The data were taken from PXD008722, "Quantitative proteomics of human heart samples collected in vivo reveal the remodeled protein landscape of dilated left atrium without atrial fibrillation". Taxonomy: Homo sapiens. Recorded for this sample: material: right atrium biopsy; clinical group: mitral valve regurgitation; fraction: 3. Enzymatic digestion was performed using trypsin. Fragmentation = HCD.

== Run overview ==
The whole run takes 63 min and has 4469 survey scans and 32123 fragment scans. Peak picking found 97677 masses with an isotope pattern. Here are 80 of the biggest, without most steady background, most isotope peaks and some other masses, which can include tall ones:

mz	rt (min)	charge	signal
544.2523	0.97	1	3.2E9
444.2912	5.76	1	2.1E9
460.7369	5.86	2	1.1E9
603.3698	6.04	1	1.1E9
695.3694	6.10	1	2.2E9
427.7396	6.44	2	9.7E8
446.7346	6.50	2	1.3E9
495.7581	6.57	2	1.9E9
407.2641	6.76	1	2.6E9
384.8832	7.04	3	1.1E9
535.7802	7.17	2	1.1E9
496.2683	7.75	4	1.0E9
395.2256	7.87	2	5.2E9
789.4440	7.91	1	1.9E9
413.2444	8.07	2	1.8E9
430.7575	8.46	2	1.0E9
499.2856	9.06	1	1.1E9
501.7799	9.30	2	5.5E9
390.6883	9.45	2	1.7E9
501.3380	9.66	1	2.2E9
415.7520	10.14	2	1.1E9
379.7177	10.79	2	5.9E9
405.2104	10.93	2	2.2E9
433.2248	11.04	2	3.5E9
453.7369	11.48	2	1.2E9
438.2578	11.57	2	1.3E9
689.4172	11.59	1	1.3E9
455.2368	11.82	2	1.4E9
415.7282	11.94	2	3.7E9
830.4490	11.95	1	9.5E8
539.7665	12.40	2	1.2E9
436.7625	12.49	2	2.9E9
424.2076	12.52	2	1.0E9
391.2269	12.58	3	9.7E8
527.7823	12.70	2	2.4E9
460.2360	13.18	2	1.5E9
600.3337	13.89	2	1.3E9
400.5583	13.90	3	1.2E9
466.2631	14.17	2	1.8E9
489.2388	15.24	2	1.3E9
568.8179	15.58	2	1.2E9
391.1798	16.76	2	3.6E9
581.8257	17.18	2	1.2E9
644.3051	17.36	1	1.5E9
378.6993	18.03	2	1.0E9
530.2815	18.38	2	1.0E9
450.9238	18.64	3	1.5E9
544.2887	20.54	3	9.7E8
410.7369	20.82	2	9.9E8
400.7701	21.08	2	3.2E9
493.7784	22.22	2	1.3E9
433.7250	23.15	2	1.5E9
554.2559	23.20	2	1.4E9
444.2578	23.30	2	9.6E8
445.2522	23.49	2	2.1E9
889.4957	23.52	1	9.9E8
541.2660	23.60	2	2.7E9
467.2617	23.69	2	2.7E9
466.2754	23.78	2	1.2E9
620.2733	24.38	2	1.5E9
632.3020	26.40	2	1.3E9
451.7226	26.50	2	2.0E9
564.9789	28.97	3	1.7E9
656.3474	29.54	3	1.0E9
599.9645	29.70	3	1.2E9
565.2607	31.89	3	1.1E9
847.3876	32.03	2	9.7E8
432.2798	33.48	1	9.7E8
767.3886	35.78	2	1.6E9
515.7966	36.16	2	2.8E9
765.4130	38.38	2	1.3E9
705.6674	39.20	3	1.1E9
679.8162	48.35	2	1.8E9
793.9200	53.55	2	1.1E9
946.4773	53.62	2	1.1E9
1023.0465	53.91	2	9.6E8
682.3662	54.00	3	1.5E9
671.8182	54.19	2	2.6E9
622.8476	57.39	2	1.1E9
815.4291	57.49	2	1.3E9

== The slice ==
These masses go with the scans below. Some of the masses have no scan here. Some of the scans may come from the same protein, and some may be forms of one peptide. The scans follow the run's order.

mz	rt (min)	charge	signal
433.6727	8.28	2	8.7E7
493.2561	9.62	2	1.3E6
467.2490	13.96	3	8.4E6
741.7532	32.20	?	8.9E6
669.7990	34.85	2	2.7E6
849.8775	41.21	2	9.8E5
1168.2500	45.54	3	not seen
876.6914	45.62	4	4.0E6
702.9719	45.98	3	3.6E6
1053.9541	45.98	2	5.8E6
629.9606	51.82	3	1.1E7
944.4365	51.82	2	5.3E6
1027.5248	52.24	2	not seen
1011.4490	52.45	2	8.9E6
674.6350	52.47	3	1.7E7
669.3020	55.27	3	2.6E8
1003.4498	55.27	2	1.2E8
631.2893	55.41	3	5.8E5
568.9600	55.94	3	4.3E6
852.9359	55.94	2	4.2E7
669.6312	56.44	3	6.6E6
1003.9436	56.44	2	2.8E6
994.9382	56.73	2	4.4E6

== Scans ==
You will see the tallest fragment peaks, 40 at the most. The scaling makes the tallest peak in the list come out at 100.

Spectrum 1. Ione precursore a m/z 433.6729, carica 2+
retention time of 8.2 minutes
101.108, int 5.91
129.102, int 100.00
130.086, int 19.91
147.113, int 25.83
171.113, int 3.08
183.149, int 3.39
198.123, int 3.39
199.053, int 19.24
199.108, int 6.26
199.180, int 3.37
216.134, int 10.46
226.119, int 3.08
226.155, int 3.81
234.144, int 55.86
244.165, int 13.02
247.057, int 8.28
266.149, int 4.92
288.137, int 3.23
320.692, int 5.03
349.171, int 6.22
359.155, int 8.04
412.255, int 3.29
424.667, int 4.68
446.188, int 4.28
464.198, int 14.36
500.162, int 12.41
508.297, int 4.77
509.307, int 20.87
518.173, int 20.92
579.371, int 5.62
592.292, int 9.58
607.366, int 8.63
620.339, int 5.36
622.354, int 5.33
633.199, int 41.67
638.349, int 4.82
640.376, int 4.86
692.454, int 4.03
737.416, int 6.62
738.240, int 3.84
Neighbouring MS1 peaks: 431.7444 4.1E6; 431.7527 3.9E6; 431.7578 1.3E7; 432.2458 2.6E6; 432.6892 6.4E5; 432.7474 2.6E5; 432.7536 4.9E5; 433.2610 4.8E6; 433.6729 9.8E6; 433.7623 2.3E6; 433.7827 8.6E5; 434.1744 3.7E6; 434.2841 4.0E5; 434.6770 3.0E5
Peaks accounted for:
| m/z | ion |
|---|---|
| 147.113 | y1 +K |
| 234.144 | y2 +S |
| 349.171 | y3 +D |
| 464.198 | y4 +D |
| 592.292 | y5 +K |
| 518.173 | b4 |
| 633.199 | b5 +D |
| 129.102 | y1-H2O |
| 130.086 | y1-NH3 |
| 216.134 | y2-H2O |
| 446.188 | y4-H2O |
| 288.137 | y5-NH3^2+ |
| 500.162 | b4-H2O |
| 247.057 | a2 |
| 424.667 | precursor-H2O^2+ |
| 359.155 | internal KDD |
| 101.108 | imm(K) |
Peptide call: C[Pyro-carbamidomethyl]MKDDSK
P(correct): 0.75
Lower-ranked matches: none found

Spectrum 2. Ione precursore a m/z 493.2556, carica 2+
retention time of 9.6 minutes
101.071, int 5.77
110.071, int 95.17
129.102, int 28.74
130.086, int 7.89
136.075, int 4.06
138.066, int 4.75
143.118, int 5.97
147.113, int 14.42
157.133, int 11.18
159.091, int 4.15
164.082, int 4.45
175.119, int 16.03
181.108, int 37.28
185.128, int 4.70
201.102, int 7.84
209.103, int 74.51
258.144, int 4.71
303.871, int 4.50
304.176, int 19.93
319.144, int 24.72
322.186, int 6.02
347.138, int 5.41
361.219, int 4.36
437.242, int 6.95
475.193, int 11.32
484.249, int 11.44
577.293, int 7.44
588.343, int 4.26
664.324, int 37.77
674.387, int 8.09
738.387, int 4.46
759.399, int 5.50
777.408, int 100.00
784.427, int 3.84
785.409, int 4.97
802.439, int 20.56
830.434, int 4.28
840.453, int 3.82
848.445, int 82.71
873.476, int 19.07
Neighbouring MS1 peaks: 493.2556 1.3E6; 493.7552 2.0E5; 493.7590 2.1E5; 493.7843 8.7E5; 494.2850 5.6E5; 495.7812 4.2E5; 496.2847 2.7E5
Peaks accounted for:
| m/z | ion |
|---|---|
| 175.119 | y1 +R |
| 361.219 | y3 +VS |
| 577.293 | y5 +SE |
| 664.324 | y6 +S |
| 777.408 | y7 +L |
| 848.445 | y8 +A |
| 209.103 | b2 +HA |
| 322.186 | b3 +L |
| 759.399 | y7-H2O |
| 830.434 | y8-H2O |
| 304.176 | b3-H2O |
| 181.108 | a2 |
| 484.249 | precursor-H2O^2+ |
| 157.133 | internal AL-CO |
| 185.128 | internal AL |
| 110.071 | imm(H) |
Peptide call: HALSSEVSR
P(correct): 0.99
Lower-ranked matches: none found

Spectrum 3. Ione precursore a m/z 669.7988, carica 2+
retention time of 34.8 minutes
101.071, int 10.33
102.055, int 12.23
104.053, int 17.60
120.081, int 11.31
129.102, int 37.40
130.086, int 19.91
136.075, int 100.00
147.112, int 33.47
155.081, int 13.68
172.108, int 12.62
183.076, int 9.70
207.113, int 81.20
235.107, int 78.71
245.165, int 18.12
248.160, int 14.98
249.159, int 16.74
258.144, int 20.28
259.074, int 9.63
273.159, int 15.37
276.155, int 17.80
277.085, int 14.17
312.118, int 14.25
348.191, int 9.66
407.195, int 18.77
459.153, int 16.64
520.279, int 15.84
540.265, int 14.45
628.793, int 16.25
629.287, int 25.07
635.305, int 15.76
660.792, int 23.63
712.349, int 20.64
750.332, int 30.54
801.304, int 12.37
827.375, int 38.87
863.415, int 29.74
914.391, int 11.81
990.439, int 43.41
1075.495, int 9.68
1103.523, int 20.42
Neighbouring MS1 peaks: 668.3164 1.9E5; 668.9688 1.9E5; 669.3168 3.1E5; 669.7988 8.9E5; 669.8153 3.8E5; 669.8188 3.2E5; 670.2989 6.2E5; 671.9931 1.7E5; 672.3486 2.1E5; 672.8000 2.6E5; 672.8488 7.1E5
Peaks accounted for:
| m/z | ion |
|---|---|
| 147.112 | y1 +K |
| 276.155 | y2 +E |
| 407.195 | y3 +M |
| 520.279 | y4 +L |
| 635.305 | y5 +D |
| 750.332 | y6 +D |
| 863.415 | y7 +L |
| 129.102 | y1-H2O |
| 130.086 | y1-NH3 |
| 258.144 | y2-H2O |
| 1075.495 | y9-CH4SO |
| 183.076 | b2-NH3 |
| 312.118 | b3-NH3 |
| 459.153 | b4-NH3 |
| 801.304 | b7-H2O |
| 914.391 | b8-H2O |
| 101.071 | a1 |
| 172.108 | a2 |
| 660.792 | precursor-H2O^2+ |
| 102.055 | imm(E) |
| 104.053 | imm(M) |
Peptide call: QAEM[Oxidation]LDDLMEK
P(correct): 0.99
Lower-ranked matches: none found
Probable second peptide in the scan: YALYDATYETK (2+), giving b2 235.107, y2 248.160, b3 348.191, y4 540.265, y6 712.349, y7 827.375, y8 990.439, y9 1103.523

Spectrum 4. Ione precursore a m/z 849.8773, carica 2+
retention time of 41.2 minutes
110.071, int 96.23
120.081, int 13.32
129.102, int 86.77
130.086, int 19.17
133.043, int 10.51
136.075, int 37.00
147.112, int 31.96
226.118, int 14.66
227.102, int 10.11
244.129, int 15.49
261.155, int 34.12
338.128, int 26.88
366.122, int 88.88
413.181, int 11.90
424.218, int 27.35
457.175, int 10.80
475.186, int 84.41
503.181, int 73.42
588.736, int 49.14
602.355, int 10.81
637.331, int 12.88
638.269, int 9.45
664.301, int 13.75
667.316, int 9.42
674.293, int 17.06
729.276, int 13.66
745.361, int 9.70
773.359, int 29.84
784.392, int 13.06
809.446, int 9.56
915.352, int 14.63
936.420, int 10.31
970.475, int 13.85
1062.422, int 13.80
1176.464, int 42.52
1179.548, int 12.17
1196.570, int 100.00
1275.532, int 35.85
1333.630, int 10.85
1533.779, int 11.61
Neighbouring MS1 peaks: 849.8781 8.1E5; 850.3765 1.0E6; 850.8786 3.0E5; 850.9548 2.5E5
Peaks accounted for:
| m/z | ion |
|---|---|
| 147.112 | y1 +K |
| 261.155 | y2 +N |
| 424.218 | y3 +Y |
| 637.331 | y5 +NV |
| 784.392 | y6 +F |
| 970.475 | y7 +W |
| 1196.570 | y9 +PE |
| 1333.630 | y10 +H |
| 667.316 | y10^2+ |
| 366.122 | b3 +MN[Ammonia-loss]H |
| 503.181 | b4 +H |
| 729.276 | b6 +PE |
| 915.352 | b7 +W |
| 1062.422 | b8 +F |
| 1176.464 | b9 +N |
| 588.736 | b9^2+ |
| 1275.532 | b10 +V |
| 638.269 | b10^2+ |
| 129.102 | y1-H2O |
| 130.086 | y1-NH3 |
| 244.129 | y2-NH3 |
| 1179.548 | y9-NH3 |
| 338.128 | a3 |
| 475.186 | a4 |
| 227.102 | internal PE |
| 413.181 | internal PEW |
| 674.293 | internal PEWFN |
| 773.359 | internal PEWFNV |
| 110.071 | imm(H) |
| 120.081 | imm(F) |
| 136.075 | imm(Y) |
Peptide call: MN[Ammonia-loss]HHPEWFNVYNK
P(correct): 0.75
Lower-ranked matches: none found

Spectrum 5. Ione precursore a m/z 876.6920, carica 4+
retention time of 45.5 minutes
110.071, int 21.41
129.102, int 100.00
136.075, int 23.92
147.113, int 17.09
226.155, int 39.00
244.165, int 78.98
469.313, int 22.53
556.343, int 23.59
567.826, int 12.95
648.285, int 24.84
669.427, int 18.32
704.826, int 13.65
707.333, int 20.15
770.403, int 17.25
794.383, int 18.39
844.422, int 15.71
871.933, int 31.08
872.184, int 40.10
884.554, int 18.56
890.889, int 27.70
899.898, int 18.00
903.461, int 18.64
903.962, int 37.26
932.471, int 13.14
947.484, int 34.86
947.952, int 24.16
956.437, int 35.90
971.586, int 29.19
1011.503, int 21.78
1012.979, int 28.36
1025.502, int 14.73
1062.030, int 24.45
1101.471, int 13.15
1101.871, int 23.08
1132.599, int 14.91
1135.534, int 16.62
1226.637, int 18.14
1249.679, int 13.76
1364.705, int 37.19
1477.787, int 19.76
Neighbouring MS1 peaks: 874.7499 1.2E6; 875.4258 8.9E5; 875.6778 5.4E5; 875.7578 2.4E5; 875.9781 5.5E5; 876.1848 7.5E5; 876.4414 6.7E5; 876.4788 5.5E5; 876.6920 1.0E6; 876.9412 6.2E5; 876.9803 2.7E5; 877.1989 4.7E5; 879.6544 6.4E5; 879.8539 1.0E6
Peaks accounted for:
| m/z | ion |
|---|---|
| 147.113 | y1 +K |
| 244.165 | y2 +P |
| 469.313 | y4 +PK |
| 556.343 | y5 +S |
| 669.427 | y6 +L |
| 884.554 | y8 +SK |
| 971.586 | y9 +S |
| 567.826 | y10^2+ +Y |
| 1249.679 | y11 +D |
| 1364.705 | y12 +D |
| 1477.787 | y13 +L |
| 1132.599 | y21^2+ |
| 932.471 | y26^3+ |
| 707.333 | b7 |
| 648.285 | b13^2+ |
| 704.826 | b14^2+ +L |
| 899.898 | b18^2+ |
| 956.437 | b19^2+ +L |
| 1012.979 | b20^2+ +L |
| 129.102 | y1-H2O |
| 226.155 | y2-H2O |
| 890.889 | b18-H2O^2+ |
| 871.933 | precursor-NH3^4+ |
| 110.071 | imm(H) |
| 136.075 | imm(Y) |
| 872.184 | precursor-NH3^4+ M+1 |
Peptide call: KAASAYDYGSSHGLTDSSLLLDDYSSKLSPKPK selected as M+2
P(correct): 0.99
Lower-ranked matches: none found

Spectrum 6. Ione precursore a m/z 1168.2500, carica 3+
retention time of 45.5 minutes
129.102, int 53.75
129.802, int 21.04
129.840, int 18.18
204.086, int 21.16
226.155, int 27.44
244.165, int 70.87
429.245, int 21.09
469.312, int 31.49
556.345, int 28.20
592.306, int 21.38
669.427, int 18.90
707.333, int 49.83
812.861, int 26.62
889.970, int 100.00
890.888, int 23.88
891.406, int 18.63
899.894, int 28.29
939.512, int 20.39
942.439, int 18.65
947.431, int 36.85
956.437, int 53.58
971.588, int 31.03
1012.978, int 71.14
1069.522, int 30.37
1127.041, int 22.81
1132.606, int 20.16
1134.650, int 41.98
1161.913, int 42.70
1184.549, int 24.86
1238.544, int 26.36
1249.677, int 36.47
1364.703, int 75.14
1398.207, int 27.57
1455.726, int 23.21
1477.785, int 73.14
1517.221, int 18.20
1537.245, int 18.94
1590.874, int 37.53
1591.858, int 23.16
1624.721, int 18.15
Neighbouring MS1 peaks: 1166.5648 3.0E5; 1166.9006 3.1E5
Peaks accounted for:
| m/z | ion |
|---|---|
| 244.165 | y2 +PK |
| 469.312 | y4 +PK |
| 556.345 | y5 +S |
| 669.427 | y6 +L |
| 971.588 | y9 +SSK |
| 1134.650 | y10 +Y |
| 1249.677 | y11 +D |
| 1364.703 | y12 +D |
| 1477.785 | y13 +L |
| 1590.874 | y14 +L |
| 939.512 | y17^2+ +SSL |
| 1132.606 | y21^2+ |
| 1398.207 | y26^2+ |
| 1455.726 | y27^2+ +D |
| 1537.245 | y28^2+ +Y |
| 429.245 | b5 |
| 592.306 | b6 +Y |
| 707.333 | b7 +D |
| 1238.544 | b12 |
| 1624.721 | b16 |
| 812.861 | b16^2+ |
| 899.894 | b18^2+ +SS |
| 956.437 | b19^2+ +L |
| 1012.978 | b20^2+ +L |
| 1069.522 | b21^2+ +L |
| 1127.041 | b22^2+ +D |
| 1184.549 | b23^2+ +D |
| 1517.221 | b29^2+ |
| 129.102 | y1-H2O |
| 226.155 | y2-H2O |
| 890.888 | b18-H2O^2+ |
| 947.431 | b19-H2O^2+ |
| 1161.913 | precursor-H2O^3+ |
Peptide call: KAASAYDYGSSHGLTDSSLLLDDYSSKLSPKPK selected as M+1
P(correct): 0.99
Lower-ranked matches: none found

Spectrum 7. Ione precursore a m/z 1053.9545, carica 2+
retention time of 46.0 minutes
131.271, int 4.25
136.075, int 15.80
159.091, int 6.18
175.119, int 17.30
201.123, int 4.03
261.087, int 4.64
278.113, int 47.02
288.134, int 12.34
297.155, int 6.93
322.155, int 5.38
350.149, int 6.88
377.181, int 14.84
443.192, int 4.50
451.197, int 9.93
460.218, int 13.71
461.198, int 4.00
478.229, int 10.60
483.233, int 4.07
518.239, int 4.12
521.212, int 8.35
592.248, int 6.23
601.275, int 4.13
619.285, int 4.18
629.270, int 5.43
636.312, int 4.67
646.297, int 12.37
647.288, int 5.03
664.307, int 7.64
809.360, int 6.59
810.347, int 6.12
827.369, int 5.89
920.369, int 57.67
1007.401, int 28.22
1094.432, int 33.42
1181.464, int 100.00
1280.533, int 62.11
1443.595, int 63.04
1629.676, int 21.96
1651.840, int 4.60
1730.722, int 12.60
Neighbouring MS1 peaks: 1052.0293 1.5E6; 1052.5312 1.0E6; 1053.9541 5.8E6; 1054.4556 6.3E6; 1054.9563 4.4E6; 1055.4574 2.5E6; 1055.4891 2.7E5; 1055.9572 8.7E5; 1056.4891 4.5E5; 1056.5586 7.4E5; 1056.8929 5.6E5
Peaks accounted for:
| m/z | ion |
|---|---|
| 175.119 | y1 +R |
| 521.212 | y4 +C[Carbamidomethyl]AD |
| 592.248 | y5 +A |
| 920.369 | y8 +PC[Carbamidomethyl]A |
| 1007.401 | y9 +S |
| 1094.432 | y10 +S |
| 1181.464 | y11 +S |
| 1280.533 | y12 +V |
| 1443.595 | y13 +Y |
| 1629.676 | y14 +W |
| 1730.722 | y15 +T |
| 278.113 | b2 +YN |
| 377.181 | b3 +V |
| 478.229 | b4 +T |
| 664.307 | b5 +W |
| 827.369 | b6 +Y |
| 261.087 | b2-NH3 |
| 460.218 | b4-H2O |
| 461.198 | b4-NH3 |
| 646.297 | b5-H2O |
| 809.360 | b6-H2O |
| 810.347 | b6-NH3 |
| 636.312 | a5 |
| 201.123 | internal VT |
| 288.134 | internal TW |
| 322.155 | internal WY-CO |
| 350.149 | internal WY |
| 451.197 | internal TWY |
| 136.075 | imm(Y) |
| 159.091 | imm(W) |
Peptide call: YNVTWYVSSSPC[Carbamidomethyl]AAC[Carbamidomethyl]ADR
P(correct): 0.99
Lower-ranked matches: none found

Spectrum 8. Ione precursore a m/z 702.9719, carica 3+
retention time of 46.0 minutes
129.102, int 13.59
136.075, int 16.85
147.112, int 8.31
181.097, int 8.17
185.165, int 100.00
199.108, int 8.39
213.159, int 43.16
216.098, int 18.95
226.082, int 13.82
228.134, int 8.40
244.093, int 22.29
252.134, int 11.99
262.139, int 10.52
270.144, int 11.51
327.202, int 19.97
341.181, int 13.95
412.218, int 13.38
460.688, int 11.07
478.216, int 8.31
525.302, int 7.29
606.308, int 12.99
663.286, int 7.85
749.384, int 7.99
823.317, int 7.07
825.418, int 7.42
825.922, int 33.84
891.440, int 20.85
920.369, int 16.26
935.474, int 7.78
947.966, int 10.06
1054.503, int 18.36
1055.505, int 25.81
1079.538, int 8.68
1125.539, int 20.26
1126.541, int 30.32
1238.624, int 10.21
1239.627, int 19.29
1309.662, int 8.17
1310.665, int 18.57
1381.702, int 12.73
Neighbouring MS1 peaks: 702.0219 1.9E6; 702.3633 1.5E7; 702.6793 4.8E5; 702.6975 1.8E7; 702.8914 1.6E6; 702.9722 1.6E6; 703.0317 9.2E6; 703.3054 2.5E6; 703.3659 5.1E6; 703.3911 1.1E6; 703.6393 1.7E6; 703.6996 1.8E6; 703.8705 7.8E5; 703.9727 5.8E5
Peaks accounted for:
| m/z | ion |
|---|---|
| 181.097 | y3^2+ +ADR |
| 663.286 | y6 +AAC[Carbamidomethyl] |
| 823.317 | y7 +C[Carbamidomethyl] |
| 920.369 | y8 +P |
| 460.688 | y8^2+ |
| 136.075 | imm(Y) |
Peptide call: YNVTWYVSSSPC[Carbamidomethyl]AAC[Carbamidomethyl]ADR
P(correct): 0.60
Lower-ranked matches: none found
Probable second peptide in the scan: VINEPTAAALAYGLDKSEDK (3+), giving y1 147.112, b2 213.159, y2 262.139, b3 327.202, y4 478.216, y5 606.308, y8 891.440, y9 1054.503, y10 1125.539, y11 1238.624, y12 1309.662

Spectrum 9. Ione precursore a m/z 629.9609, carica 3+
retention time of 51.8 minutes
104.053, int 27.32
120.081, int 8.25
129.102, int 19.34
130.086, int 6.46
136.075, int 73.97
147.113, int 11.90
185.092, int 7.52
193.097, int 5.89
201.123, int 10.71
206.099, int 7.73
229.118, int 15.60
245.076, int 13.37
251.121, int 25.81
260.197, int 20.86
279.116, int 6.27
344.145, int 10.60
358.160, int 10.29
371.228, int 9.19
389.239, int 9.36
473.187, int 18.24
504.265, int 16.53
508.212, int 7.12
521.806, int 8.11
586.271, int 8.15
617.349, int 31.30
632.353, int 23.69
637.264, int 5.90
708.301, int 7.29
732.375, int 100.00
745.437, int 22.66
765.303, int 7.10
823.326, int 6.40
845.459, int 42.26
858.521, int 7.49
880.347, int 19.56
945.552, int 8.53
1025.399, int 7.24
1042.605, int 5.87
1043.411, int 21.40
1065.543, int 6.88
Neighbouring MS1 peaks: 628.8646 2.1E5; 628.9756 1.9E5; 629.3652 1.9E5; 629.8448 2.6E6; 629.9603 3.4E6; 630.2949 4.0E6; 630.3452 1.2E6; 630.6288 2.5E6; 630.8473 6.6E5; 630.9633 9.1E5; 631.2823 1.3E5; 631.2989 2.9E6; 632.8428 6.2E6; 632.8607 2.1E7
Peaks accounted for:
| m/z | ion |
|---|---|
| 147.113 | y1 +K |
| 260.197 | y2 +L |
| 389.239 | y3 +E |
| 504.265 | y4 +D |
| 617.349 | y5 +L |
| 732.375 | y6 +D |
| 845.459 | y7 +I |
| 1065.543 | y9 +GY |
| 279.116 | b2 +MF |
| 637.264 | b5 +DKN[Deamidated] |
| 708.301 | b6 +A |
| 823.326 | b7 +D |
| 880.347 | b8 +G |
| 1043.411 | b9 +Y |
| 129.102 | y1-H2O |
| 130.086 | y1-NH3 |
| 371.228 | y3-H2O |
| 1025.399 | b9-H2O |
| 251.121 | a2 |
| 201.123 | internal ID-CO |
| 229.118 | internal ID |
| 245.076 | internal DE |
| 344.145 | internal DLD |
| 358.160 | internal LDE |
| 473.187 | internal DLDE |
| 104.053 | imm(M) |
| 120.081 | imm(F) |
| 136.075 | imm(Y) |
Peptide call: MFDKN[Deamidated]ADGYIDLDELK
P(correct): 0.95
Lower-ranked matches: none found

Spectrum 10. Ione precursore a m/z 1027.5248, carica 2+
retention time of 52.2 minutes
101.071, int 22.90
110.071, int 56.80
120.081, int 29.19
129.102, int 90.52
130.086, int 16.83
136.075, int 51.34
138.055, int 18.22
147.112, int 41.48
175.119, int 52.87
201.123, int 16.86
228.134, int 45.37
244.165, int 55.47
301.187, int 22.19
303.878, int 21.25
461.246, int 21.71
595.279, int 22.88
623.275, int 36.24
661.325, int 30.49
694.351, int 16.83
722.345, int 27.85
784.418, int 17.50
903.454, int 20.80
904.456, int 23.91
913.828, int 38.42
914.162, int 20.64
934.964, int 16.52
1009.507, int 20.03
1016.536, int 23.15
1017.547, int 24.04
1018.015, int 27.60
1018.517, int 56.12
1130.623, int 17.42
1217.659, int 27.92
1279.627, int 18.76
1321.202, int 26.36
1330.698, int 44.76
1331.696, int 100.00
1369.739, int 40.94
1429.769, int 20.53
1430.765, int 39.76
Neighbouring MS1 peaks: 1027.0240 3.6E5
Peaks accounted for:
| m/z | ion |
|---|---|
| 175.119 | y1 +R |
| 461.246 | y4 +TAN |
| 661.325 | y6 +AE |
| 903.454 | y8 +EI |
| 1016.536 | y9 +L |
| 1330.698 | y12 +NSL |
| 1429.769 | y13 +V |
| 623.275 | b6 |
| 722.345 | b7 +V |
| 595.279 | a6 |
| 694.351 | a7 |
| 1018.015 | precursor-NH3^2+ |
| 110.071 | imm(H) |
| 904.456 | y8 M+1 |
| 1017.547 | y9 M+1 |
| 1018.517 | precursor-NH3^2+ M+1 |
| 1331.696 | y12 M+1 |
| 1430.765 | y13 M+1 |
Peptide call: LAEGDHVNSLLEIAETANR selected as M+2
P(correct): 0.90
Lower-ranked matches: none found

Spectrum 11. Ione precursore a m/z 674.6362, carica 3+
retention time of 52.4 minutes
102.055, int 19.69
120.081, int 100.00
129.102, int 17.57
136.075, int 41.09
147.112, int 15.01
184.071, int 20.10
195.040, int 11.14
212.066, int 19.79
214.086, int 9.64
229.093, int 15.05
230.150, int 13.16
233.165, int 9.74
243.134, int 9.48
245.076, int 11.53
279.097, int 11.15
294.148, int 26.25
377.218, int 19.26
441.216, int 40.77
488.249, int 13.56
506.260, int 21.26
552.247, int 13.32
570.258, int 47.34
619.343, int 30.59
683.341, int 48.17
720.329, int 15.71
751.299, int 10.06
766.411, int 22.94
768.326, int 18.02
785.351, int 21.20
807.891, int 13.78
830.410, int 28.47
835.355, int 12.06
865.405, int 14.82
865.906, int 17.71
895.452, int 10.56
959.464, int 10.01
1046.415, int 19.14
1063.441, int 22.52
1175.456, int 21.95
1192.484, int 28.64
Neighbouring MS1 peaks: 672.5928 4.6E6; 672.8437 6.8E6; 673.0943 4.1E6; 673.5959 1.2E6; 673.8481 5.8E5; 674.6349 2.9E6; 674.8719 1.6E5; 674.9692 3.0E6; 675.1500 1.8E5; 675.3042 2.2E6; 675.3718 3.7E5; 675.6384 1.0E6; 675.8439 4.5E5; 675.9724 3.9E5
Peaks accounted for:
| m/z | ion |
|---|---|
| 147.112 | y1 +K |
| 294.148 | y2 +M[Oxidation] |
| 441.216 | y3 +F |
| 570.258 | y4 +E |
| 683.341 | y5 +L |
| 830.410 | y6 +F |
| 229.093 | b2 +NN |
| 785.351 | b7 |
| 1063.441 | b9 +YD |
| 1192.484 | b10 +E |
| 129.102 | y1-H2O |
| 230.150 | y2-CH4SO |
| 377.218 | y3-CH4SO |
| 506.260 | y4-CH4SO |
| 552.247 | y4-H2O |
| 619.343 | y5-CH4SO |
| 766.411 | y6-CH4SO |
| 895.452 | y7-CH4SO |
| 212.066 | b2-NH3 |
| 768.326 | b7-NH3 |
| 1046.415 | b9-NH3 |
| 1175.456 | b10-NH3 |
| 243.134 | internal LE |
| 245.076 | internal DE |
| 279.097 | internal DY |
| 102.055 | imm(E) |
| 120.081 | imm(F) |
| 136.075 | imm(Y) |
Peptide call: NNDGRIDYDEFLEFM[Oxidation]K
P(correct): 0.99
Lower-ranked matches: none found

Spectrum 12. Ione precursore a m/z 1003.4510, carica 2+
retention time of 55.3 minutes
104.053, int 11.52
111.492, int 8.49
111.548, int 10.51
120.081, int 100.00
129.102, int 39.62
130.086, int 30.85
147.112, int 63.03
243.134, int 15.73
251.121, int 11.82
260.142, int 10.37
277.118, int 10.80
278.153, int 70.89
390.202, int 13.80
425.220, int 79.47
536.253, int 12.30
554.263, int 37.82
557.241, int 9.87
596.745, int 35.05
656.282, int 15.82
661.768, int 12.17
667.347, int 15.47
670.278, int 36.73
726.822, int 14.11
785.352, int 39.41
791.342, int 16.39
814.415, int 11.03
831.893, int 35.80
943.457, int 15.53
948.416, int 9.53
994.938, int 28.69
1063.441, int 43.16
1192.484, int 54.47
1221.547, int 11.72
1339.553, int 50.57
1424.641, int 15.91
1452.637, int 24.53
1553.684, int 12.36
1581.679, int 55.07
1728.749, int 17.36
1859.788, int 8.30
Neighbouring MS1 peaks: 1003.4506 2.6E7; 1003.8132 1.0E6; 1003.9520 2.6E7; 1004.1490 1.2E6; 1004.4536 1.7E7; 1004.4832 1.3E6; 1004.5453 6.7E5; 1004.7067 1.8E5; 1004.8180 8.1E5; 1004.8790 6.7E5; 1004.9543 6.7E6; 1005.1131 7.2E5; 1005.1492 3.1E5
Compared with scan 11, the neutral mass is about 16.00 Da lighter. The peaks in common include scan 11's b7, b9, b10 and y1. Moved by the same mass: scan 11's y2 to 278.153, y3 to 425.220, y4 to 554.263, y5 to 667.347, y6 to 814.415.
Peaks accounted for:
| m/z | ion |
|---|---|
| 147.112 | y1 +K |
| 278.153 | y2 +M |
| 425.220 | y3 +F |
| 554.263 | y4 +E |
| 667.347 | y5 +L |
| 814.415 | y6 +F |
| 943.457 | y7 +E |
| 1221.547 | y9 +YD |
| 831.893 | y13^2+ |
| 557.241 | b5 |
| 785.352 | b7 +ID |
| 948.416 | b8 +Y |
| 1063.441 | b9 +D |
| 1192.484 | b10 +E |
| 596.745 | b10^2+ |
| 1339.553 | b11 +F |
| 670.278 | b11^2+ |
| 1452.637 | b12 +L |
| 726.822 | b12^2+ |
| 1581.679 | b13 +E |
| 791.342 | b13^2+ |
| 1728.749 | b14 +F |
| 1859.788 | b15 +M |
| 129.102 | y1-H2O |
| 130.086 | y1-NH3 |
| 260.142 | y2-H2O |
| 536.253 | y4-H2O |
| 661.768 | b11-NH3^2+ |
| 1424.641 | a12 |
| 1553.684 | a13 |
| 994.938 | precursor-NH3^2+ |
| 243.134 | internal LE |
| 277.118 | internal EF |
| 390.202 | internal EFL |
| 104.053 | imm(M) |
| 120.081 | imm(F) |
Peptide call: NNDGRIDYDEFLEFMK
P(correct): 0.99
Lower-ranked matches: none found

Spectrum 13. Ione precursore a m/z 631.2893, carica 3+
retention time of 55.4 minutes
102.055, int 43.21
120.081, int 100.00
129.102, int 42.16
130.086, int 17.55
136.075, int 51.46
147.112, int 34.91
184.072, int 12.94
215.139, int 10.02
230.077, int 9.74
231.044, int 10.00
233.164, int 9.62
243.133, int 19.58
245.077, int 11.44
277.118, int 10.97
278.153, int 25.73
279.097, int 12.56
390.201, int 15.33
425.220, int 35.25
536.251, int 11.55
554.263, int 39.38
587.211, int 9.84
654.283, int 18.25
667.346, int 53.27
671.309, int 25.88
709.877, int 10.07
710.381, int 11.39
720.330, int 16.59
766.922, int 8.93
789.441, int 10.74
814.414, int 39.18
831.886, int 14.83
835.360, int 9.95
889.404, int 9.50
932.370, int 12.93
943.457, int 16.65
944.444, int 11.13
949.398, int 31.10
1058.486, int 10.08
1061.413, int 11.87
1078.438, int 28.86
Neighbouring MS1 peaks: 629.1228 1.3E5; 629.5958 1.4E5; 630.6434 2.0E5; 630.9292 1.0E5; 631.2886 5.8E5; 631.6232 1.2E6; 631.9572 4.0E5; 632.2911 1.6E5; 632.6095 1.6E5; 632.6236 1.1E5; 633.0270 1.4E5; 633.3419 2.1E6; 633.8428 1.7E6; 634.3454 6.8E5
Relative to scan 12, the neutral mass is about 114.04 Da lighter. Recurring here: that scan's y1, y2, y3, y4, y5, y6, y7 and y13^2+. Shifted by that mass: scan 12's b7 to 671.309 (b6 here), b9 to 949.398 (b8 here), b10 to 1078.438 (b9 here).
Peaks accounted for:
| m/z | ion |
|---|---|
| 147.112 | y1 +K |
| 278.153 | y2 +M |
| 425.220 | y3 +F |
| 554.263 | y4 +E |
| 667.346 | y5 +L |
| 814.414 | y6 +F |
| 943.457 | y7 +E |
| 1058.486 | y8 +D |
| 831.886 | y13^2+ |
| 889.404 | y14^2+ +D |
| 230.077 | b2 +ND |
| 671.309 | b6 |
| 949.398 | b8 +YD |
| 1078.438 | b9 +E |
| 129.102 | y1-H2O |
| 130.086 | y1-NH3 |
| 536.251 | y4-H2O |
| 654.283 | b6-NH3 |
| 932.370 | b8-NH3 |
| 1061.413 | b9-NH3 |
| 215.139 | internal LE-CO |
| 243.133 | internal LE |
| 245.077 | internal DE |
| 277.118 | internal EF |
| 279.097 | internal DY |
| 390.201 | internal EFL |
| 102.055 | imm(E) |
| 120.081 | imm(F) |
| 136.075 | imm(Y) |
Peptide call: NDGRIDYDEFLEFMK
P(correct): 0.99
Lower-ranked matches: none found

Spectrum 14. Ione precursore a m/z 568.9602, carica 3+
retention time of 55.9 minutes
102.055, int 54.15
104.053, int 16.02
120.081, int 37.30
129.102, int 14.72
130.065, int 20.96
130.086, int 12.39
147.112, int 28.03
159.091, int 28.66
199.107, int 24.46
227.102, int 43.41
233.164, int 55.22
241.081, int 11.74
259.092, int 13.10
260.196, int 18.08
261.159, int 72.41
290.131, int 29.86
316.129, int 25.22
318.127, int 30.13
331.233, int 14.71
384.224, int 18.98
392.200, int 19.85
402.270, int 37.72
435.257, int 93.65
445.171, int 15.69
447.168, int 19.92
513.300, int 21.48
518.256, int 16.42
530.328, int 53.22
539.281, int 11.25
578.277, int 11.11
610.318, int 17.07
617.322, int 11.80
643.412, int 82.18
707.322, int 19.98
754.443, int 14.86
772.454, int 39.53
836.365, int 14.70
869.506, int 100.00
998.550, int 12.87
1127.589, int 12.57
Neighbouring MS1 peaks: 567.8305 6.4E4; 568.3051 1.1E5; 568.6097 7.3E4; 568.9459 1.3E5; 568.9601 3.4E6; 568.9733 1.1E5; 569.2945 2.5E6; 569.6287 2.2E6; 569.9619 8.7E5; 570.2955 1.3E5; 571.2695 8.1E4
Peaks accounted for:
| m/z | ion |
|---|---|
| 147.112 | y1 +K |
| 260.196 | y2 +L |
| 331.233 | y3 +A |
| 402.270 | y4 +A |
| 530.328 | y5 +Q |
| 643.412 | y6 +I |
| 772.454 | y7 +E |
| 869.506 | y8 +P |
| 435.257 | y8^2+ |
| 998.550 | y9 +E |
| 1127.589 | y10 +E |
| 261.159 | b2 +LF |
| 392.200 | b3 +M |
| 578.277 | b4 +W |
| 707.322 | b5 +E |
| 836.365 | b6 +E |
| 129.102 | y1-H2O |
| 130.086 | y1-NH3 |
| 513.300 | y5-NH3 |
| 754.443 | y7-H2O |
| 233.164 | a2 |
| 199.107 | internal EP-CO |
| 227.102 | internal EP |
| 241.081 | internal EE-H2O |
| 259.092 | internal EE |
| 290.131 | internal MW-CO |
| 316.129 | internal WE |
| 318.127 | internal MW |
| 384.224 | internal IQAA |
| 445.171 | internal WEE |
| 447.168 | internal MWE |
| 539.281 | internal PEIQA |
| 610.318 | internal PEIQAA |
| 102.055 | imm(E) |
| 104.053 | imm(M) |
| 120.081 | imm(F) |
| 159.091 | imm(W) |
Peptide call: LFMWEEPEIQAALK
P(correct): 0.99
Lower-ranked matches: none found

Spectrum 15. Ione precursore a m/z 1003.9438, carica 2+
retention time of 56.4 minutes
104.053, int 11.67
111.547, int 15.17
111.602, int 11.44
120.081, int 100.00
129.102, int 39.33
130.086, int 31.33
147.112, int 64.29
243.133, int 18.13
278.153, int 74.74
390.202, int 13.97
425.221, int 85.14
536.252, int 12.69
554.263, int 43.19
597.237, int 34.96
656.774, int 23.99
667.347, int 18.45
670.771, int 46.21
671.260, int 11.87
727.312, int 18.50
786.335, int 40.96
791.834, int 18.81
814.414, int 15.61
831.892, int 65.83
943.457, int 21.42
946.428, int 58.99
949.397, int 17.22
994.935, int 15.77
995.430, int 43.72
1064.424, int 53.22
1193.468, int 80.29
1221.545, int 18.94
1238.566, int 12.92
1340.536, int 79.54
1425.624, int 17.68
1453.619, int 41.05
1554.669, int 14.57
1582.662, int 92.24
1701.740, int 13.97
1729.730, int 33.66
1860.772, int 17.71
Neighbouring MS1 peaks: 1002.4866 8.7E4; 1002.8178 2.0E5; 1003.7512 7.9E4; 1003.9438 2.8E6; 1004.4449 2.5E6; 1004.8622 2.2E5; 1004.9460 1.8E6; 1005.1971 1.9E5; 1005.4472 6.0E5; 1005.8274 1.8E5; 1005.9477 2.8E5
Against scan 12, the neutral mass is about 0.99 Da heavier. Shared peaks include that scan's y2, y3, y4, y5, y6, y7, y9 and y13^2+. Moved by the same mass, divided by the ion's charge: that scan's b7 to 786.335, b8 to 949.397, b9 to 1064.424, b10 to 1193.468, b10^2+ to 597.237.
Peaks accounted for:
| m/z | ion |
|---|---|
| 147.112 | y1 +K |
| 278.153 | y2 +M |
| 425.221 | y3 +F |
| 554.263 | y4 +E |
| 667.347 | y5 +L |
| 814.414 | y6 +F |
| 943.457 | y7 +E |
| 1221.545 | y9 +YD |
| 831.892 | y13^2+ |
| 946.428 | y15^2+ +ND |
| 786.335 | b7 |
| 949.397 | b8 +Y |
| 1064.424 | b9 +D |
| 1193.468 | b10 +E |
| 597.237 | b10^2+ |
| 1340.536 | b11 +F |
| 670.771 | b11^2+ |
| 1453.619 | b12 +L |
| 727.312 | b12^2+ |
| 1582.662 | b13 +E |
| 791.834 | b13^2+ |
| 1729.730 | b14 +F |
| 1860.772 | b15 +M |
| 129.102 | y1-H2O |
| 130.086 | y1-NH3 |
| 536.252 | y4-H2O |
| 1425.624 | a12 |
| 1554.669 | a13 |
| 1701.740 | a14 |
| 994.935 | precursor-H2O^2+ |
| 995.430 | precursor-NH3^2+ |
| 243.133 | internal LE |
| 390.202 | internal EFL |
| 104.053 | imm(M) |
| 120.081 | imm(F) |
Peptide call: N[Deamidated]NDGRIDYDEFLEFMK
P(correct): 0.98
Lower-ranked matches: none found

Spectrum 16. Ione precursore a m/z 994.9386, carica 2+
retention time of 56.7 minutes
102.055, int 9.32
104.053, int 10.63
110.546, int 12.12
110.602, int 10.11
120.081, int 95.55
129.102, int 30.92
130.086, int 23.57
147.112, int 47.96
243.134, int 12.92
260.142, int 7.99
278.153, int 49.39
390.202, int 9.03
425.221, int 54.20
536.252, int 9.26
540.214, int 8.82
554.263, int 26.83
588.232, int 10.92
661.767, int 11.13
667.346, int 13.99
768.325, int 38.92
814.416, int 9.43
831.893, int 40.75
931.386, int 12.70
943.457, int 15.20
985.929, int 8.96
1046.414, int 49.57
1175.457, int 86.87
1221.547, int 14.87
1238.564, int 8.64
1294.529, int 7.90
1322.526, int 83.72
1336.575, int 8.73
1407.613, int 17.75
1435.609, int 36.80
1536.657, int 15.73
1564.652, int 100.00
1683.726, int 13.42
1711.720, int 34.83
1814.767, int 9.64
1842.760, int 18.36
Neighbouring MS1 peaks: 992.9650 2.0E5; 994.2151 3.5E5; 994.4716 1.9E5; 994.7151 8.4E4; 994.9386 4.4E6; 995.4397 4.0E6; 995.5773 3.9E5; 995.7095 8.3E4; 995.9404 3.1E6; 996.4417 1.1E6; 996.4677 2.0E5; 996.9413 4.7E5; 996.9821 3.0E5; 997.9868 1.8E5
Peaks accounted for:
| m/z | ion |
|---|---|
| 147.112 | y1 +K |
| 278.153 | y2 +M |
| 425.221 | y3 +F |
| 554.263 | y4 +E |
| 667.346 | y5 +L |
| 814.416 | y6 +F |
| 943.457 | y7 +E |
| 1221.547 | y9 +YD |
| 1336.575 | y10 +D |
| 831.893 | y13^2+ +GRI |
| 540.214 | b5 |
| 768.325 | b7 +ID |
| 931.386 | b8 +Y |
| 1046.414 | b9 +D |
| 1175.457 | b10 +E |
| 588.232 | b10^2+ |
| 1322.526 | b11 +F |
| 661.767 | b11^2+ |
| 1435.609 | b12 +L |
| 1564.652 | b13 +E |
| 1711.720 | b14 +F |
| 1842.760 | b15 +M |
| 129.102 | y1-H2O |
| 130.086 | y1-NH3 |
| 260.142 | y2-H2O |
| 536.252 | y4-H2O |
| 1294.529 | a11 |
| 1407.613 | a12 |
| 1536.657 | a13 |
| 1683.726 | a14 |
| 1814.767 | a15 |
| 985.929 | precursor-H2O^2+ |
| 243.134 | internal LE |
| 390.202 | internal EFL |
| 102.055 | imm(E) |
| 104.053 | imm(M) |
| 120.081 | imm(F) |
Peptide call: N[Ammonia-loss]NDGRIDYDEFLEFMK
P(correct): 0.35
Lower-ranked matches: NN[Ammonia-loss]DGRIDYDEFLEFMK 0.35

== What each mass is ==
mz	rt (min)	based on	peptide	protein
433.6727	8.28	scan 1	C[Pyro-carbamidomethyl]MKDDSK (uncertain)	TNNC1, if the peptide is right
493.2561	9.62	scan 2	HALSSEVSR	MYOM1
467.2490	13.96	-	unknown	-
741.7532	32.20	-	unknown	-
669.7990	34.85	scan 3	QAEM[Oxidation]LDDLMEK	AK2
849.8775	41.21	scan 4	MN[Ammonia-loss]HHPEWFNVYNK (uncertain)	PCBD2, if the peptide is right
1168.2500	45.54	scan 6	KAASAYDYGSSHGLTDSSLLLDDYSSKLSPKPK selected as M+1	MYOM1
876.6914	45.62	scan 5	KAASAYDYGSSHGLTDSSLLLDDYSSKLSPKPK selected as M+2	MYOM1
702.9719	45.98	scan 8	YNVTWYVSSSPC[Carbamidomethyl]AAC[Carbamidomethyl]ADR (uncertain)	APOBEC2, if the peptide is right
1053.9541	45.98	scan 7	YNVTWYVSSSPC[Carbamidomethyl]AAC[Carbamidomethyl]ADR	APOBEC2
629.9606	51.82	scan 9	MFDKN[Deamidated]ADGYIDLDELK	TNNC1
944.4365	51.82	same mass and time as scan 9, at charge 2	MFDKN[Deamidated]ADGYIDLDELK	TNNC1
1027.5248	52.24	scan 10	LAEGDHVNSLLEIAETANR selected as M+2	AKAP7
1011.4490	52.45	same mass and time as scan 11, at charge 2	NNDGRIDYDEFLEFM[Oxidation]K	TNNC1
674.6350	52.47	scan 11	NNDGRIDYDEFLEFM[Oxidation]K	TNNC1
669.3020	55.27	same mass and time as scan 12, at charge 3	NNDGRIDYDEFLEFMK	TNNC1
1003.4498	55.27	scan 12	NNDGRIDYDEFLEFMK	TNNC1
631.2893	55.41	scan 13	NDGRIDYDEFLEFMK	TNNC1
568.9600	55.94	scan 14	LFMWEEPEIQAALK	APOBEC2
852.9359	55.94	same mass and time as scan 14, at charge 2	LFMWEEPEIQAALK	APOBEC2
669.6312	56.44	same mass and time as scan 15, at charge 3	N[Deamidated]NDGRIDYDEFLEFMK	TNNC1
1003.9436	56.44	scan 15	N[Deamidated]NDGRIDYDEFLEFMK	TNNC1
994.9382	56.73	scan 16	N[Ammonia-loss]NDGRIDYDEFLEFMK (only a guess)	TNNC1, if the peptide is right

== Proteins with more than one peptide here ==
- Scans 2, 5 and 6: 2 peptides of Myomesin-1 (MYOM1, P52179). These scans cover residues 76-117 of its 1685 residues.
- Scans 7 and 14: 2 peptides of C->U-editing enzyme APOBEC-2 (APOBEC2, Q9Y235). These scans cover residues 117-134 and 154-167 of its 224 residues. Scan 8 may belong here too.
- Scans 9, 11, 12, 13 and 15: 3 peptides of Troponin C, slow skeletal and cardiac muscles (TNNC1, P63316). These scans cover residues 103-118 and 143-158 of its 161 residues. Scans 1 and 16 may belong here too.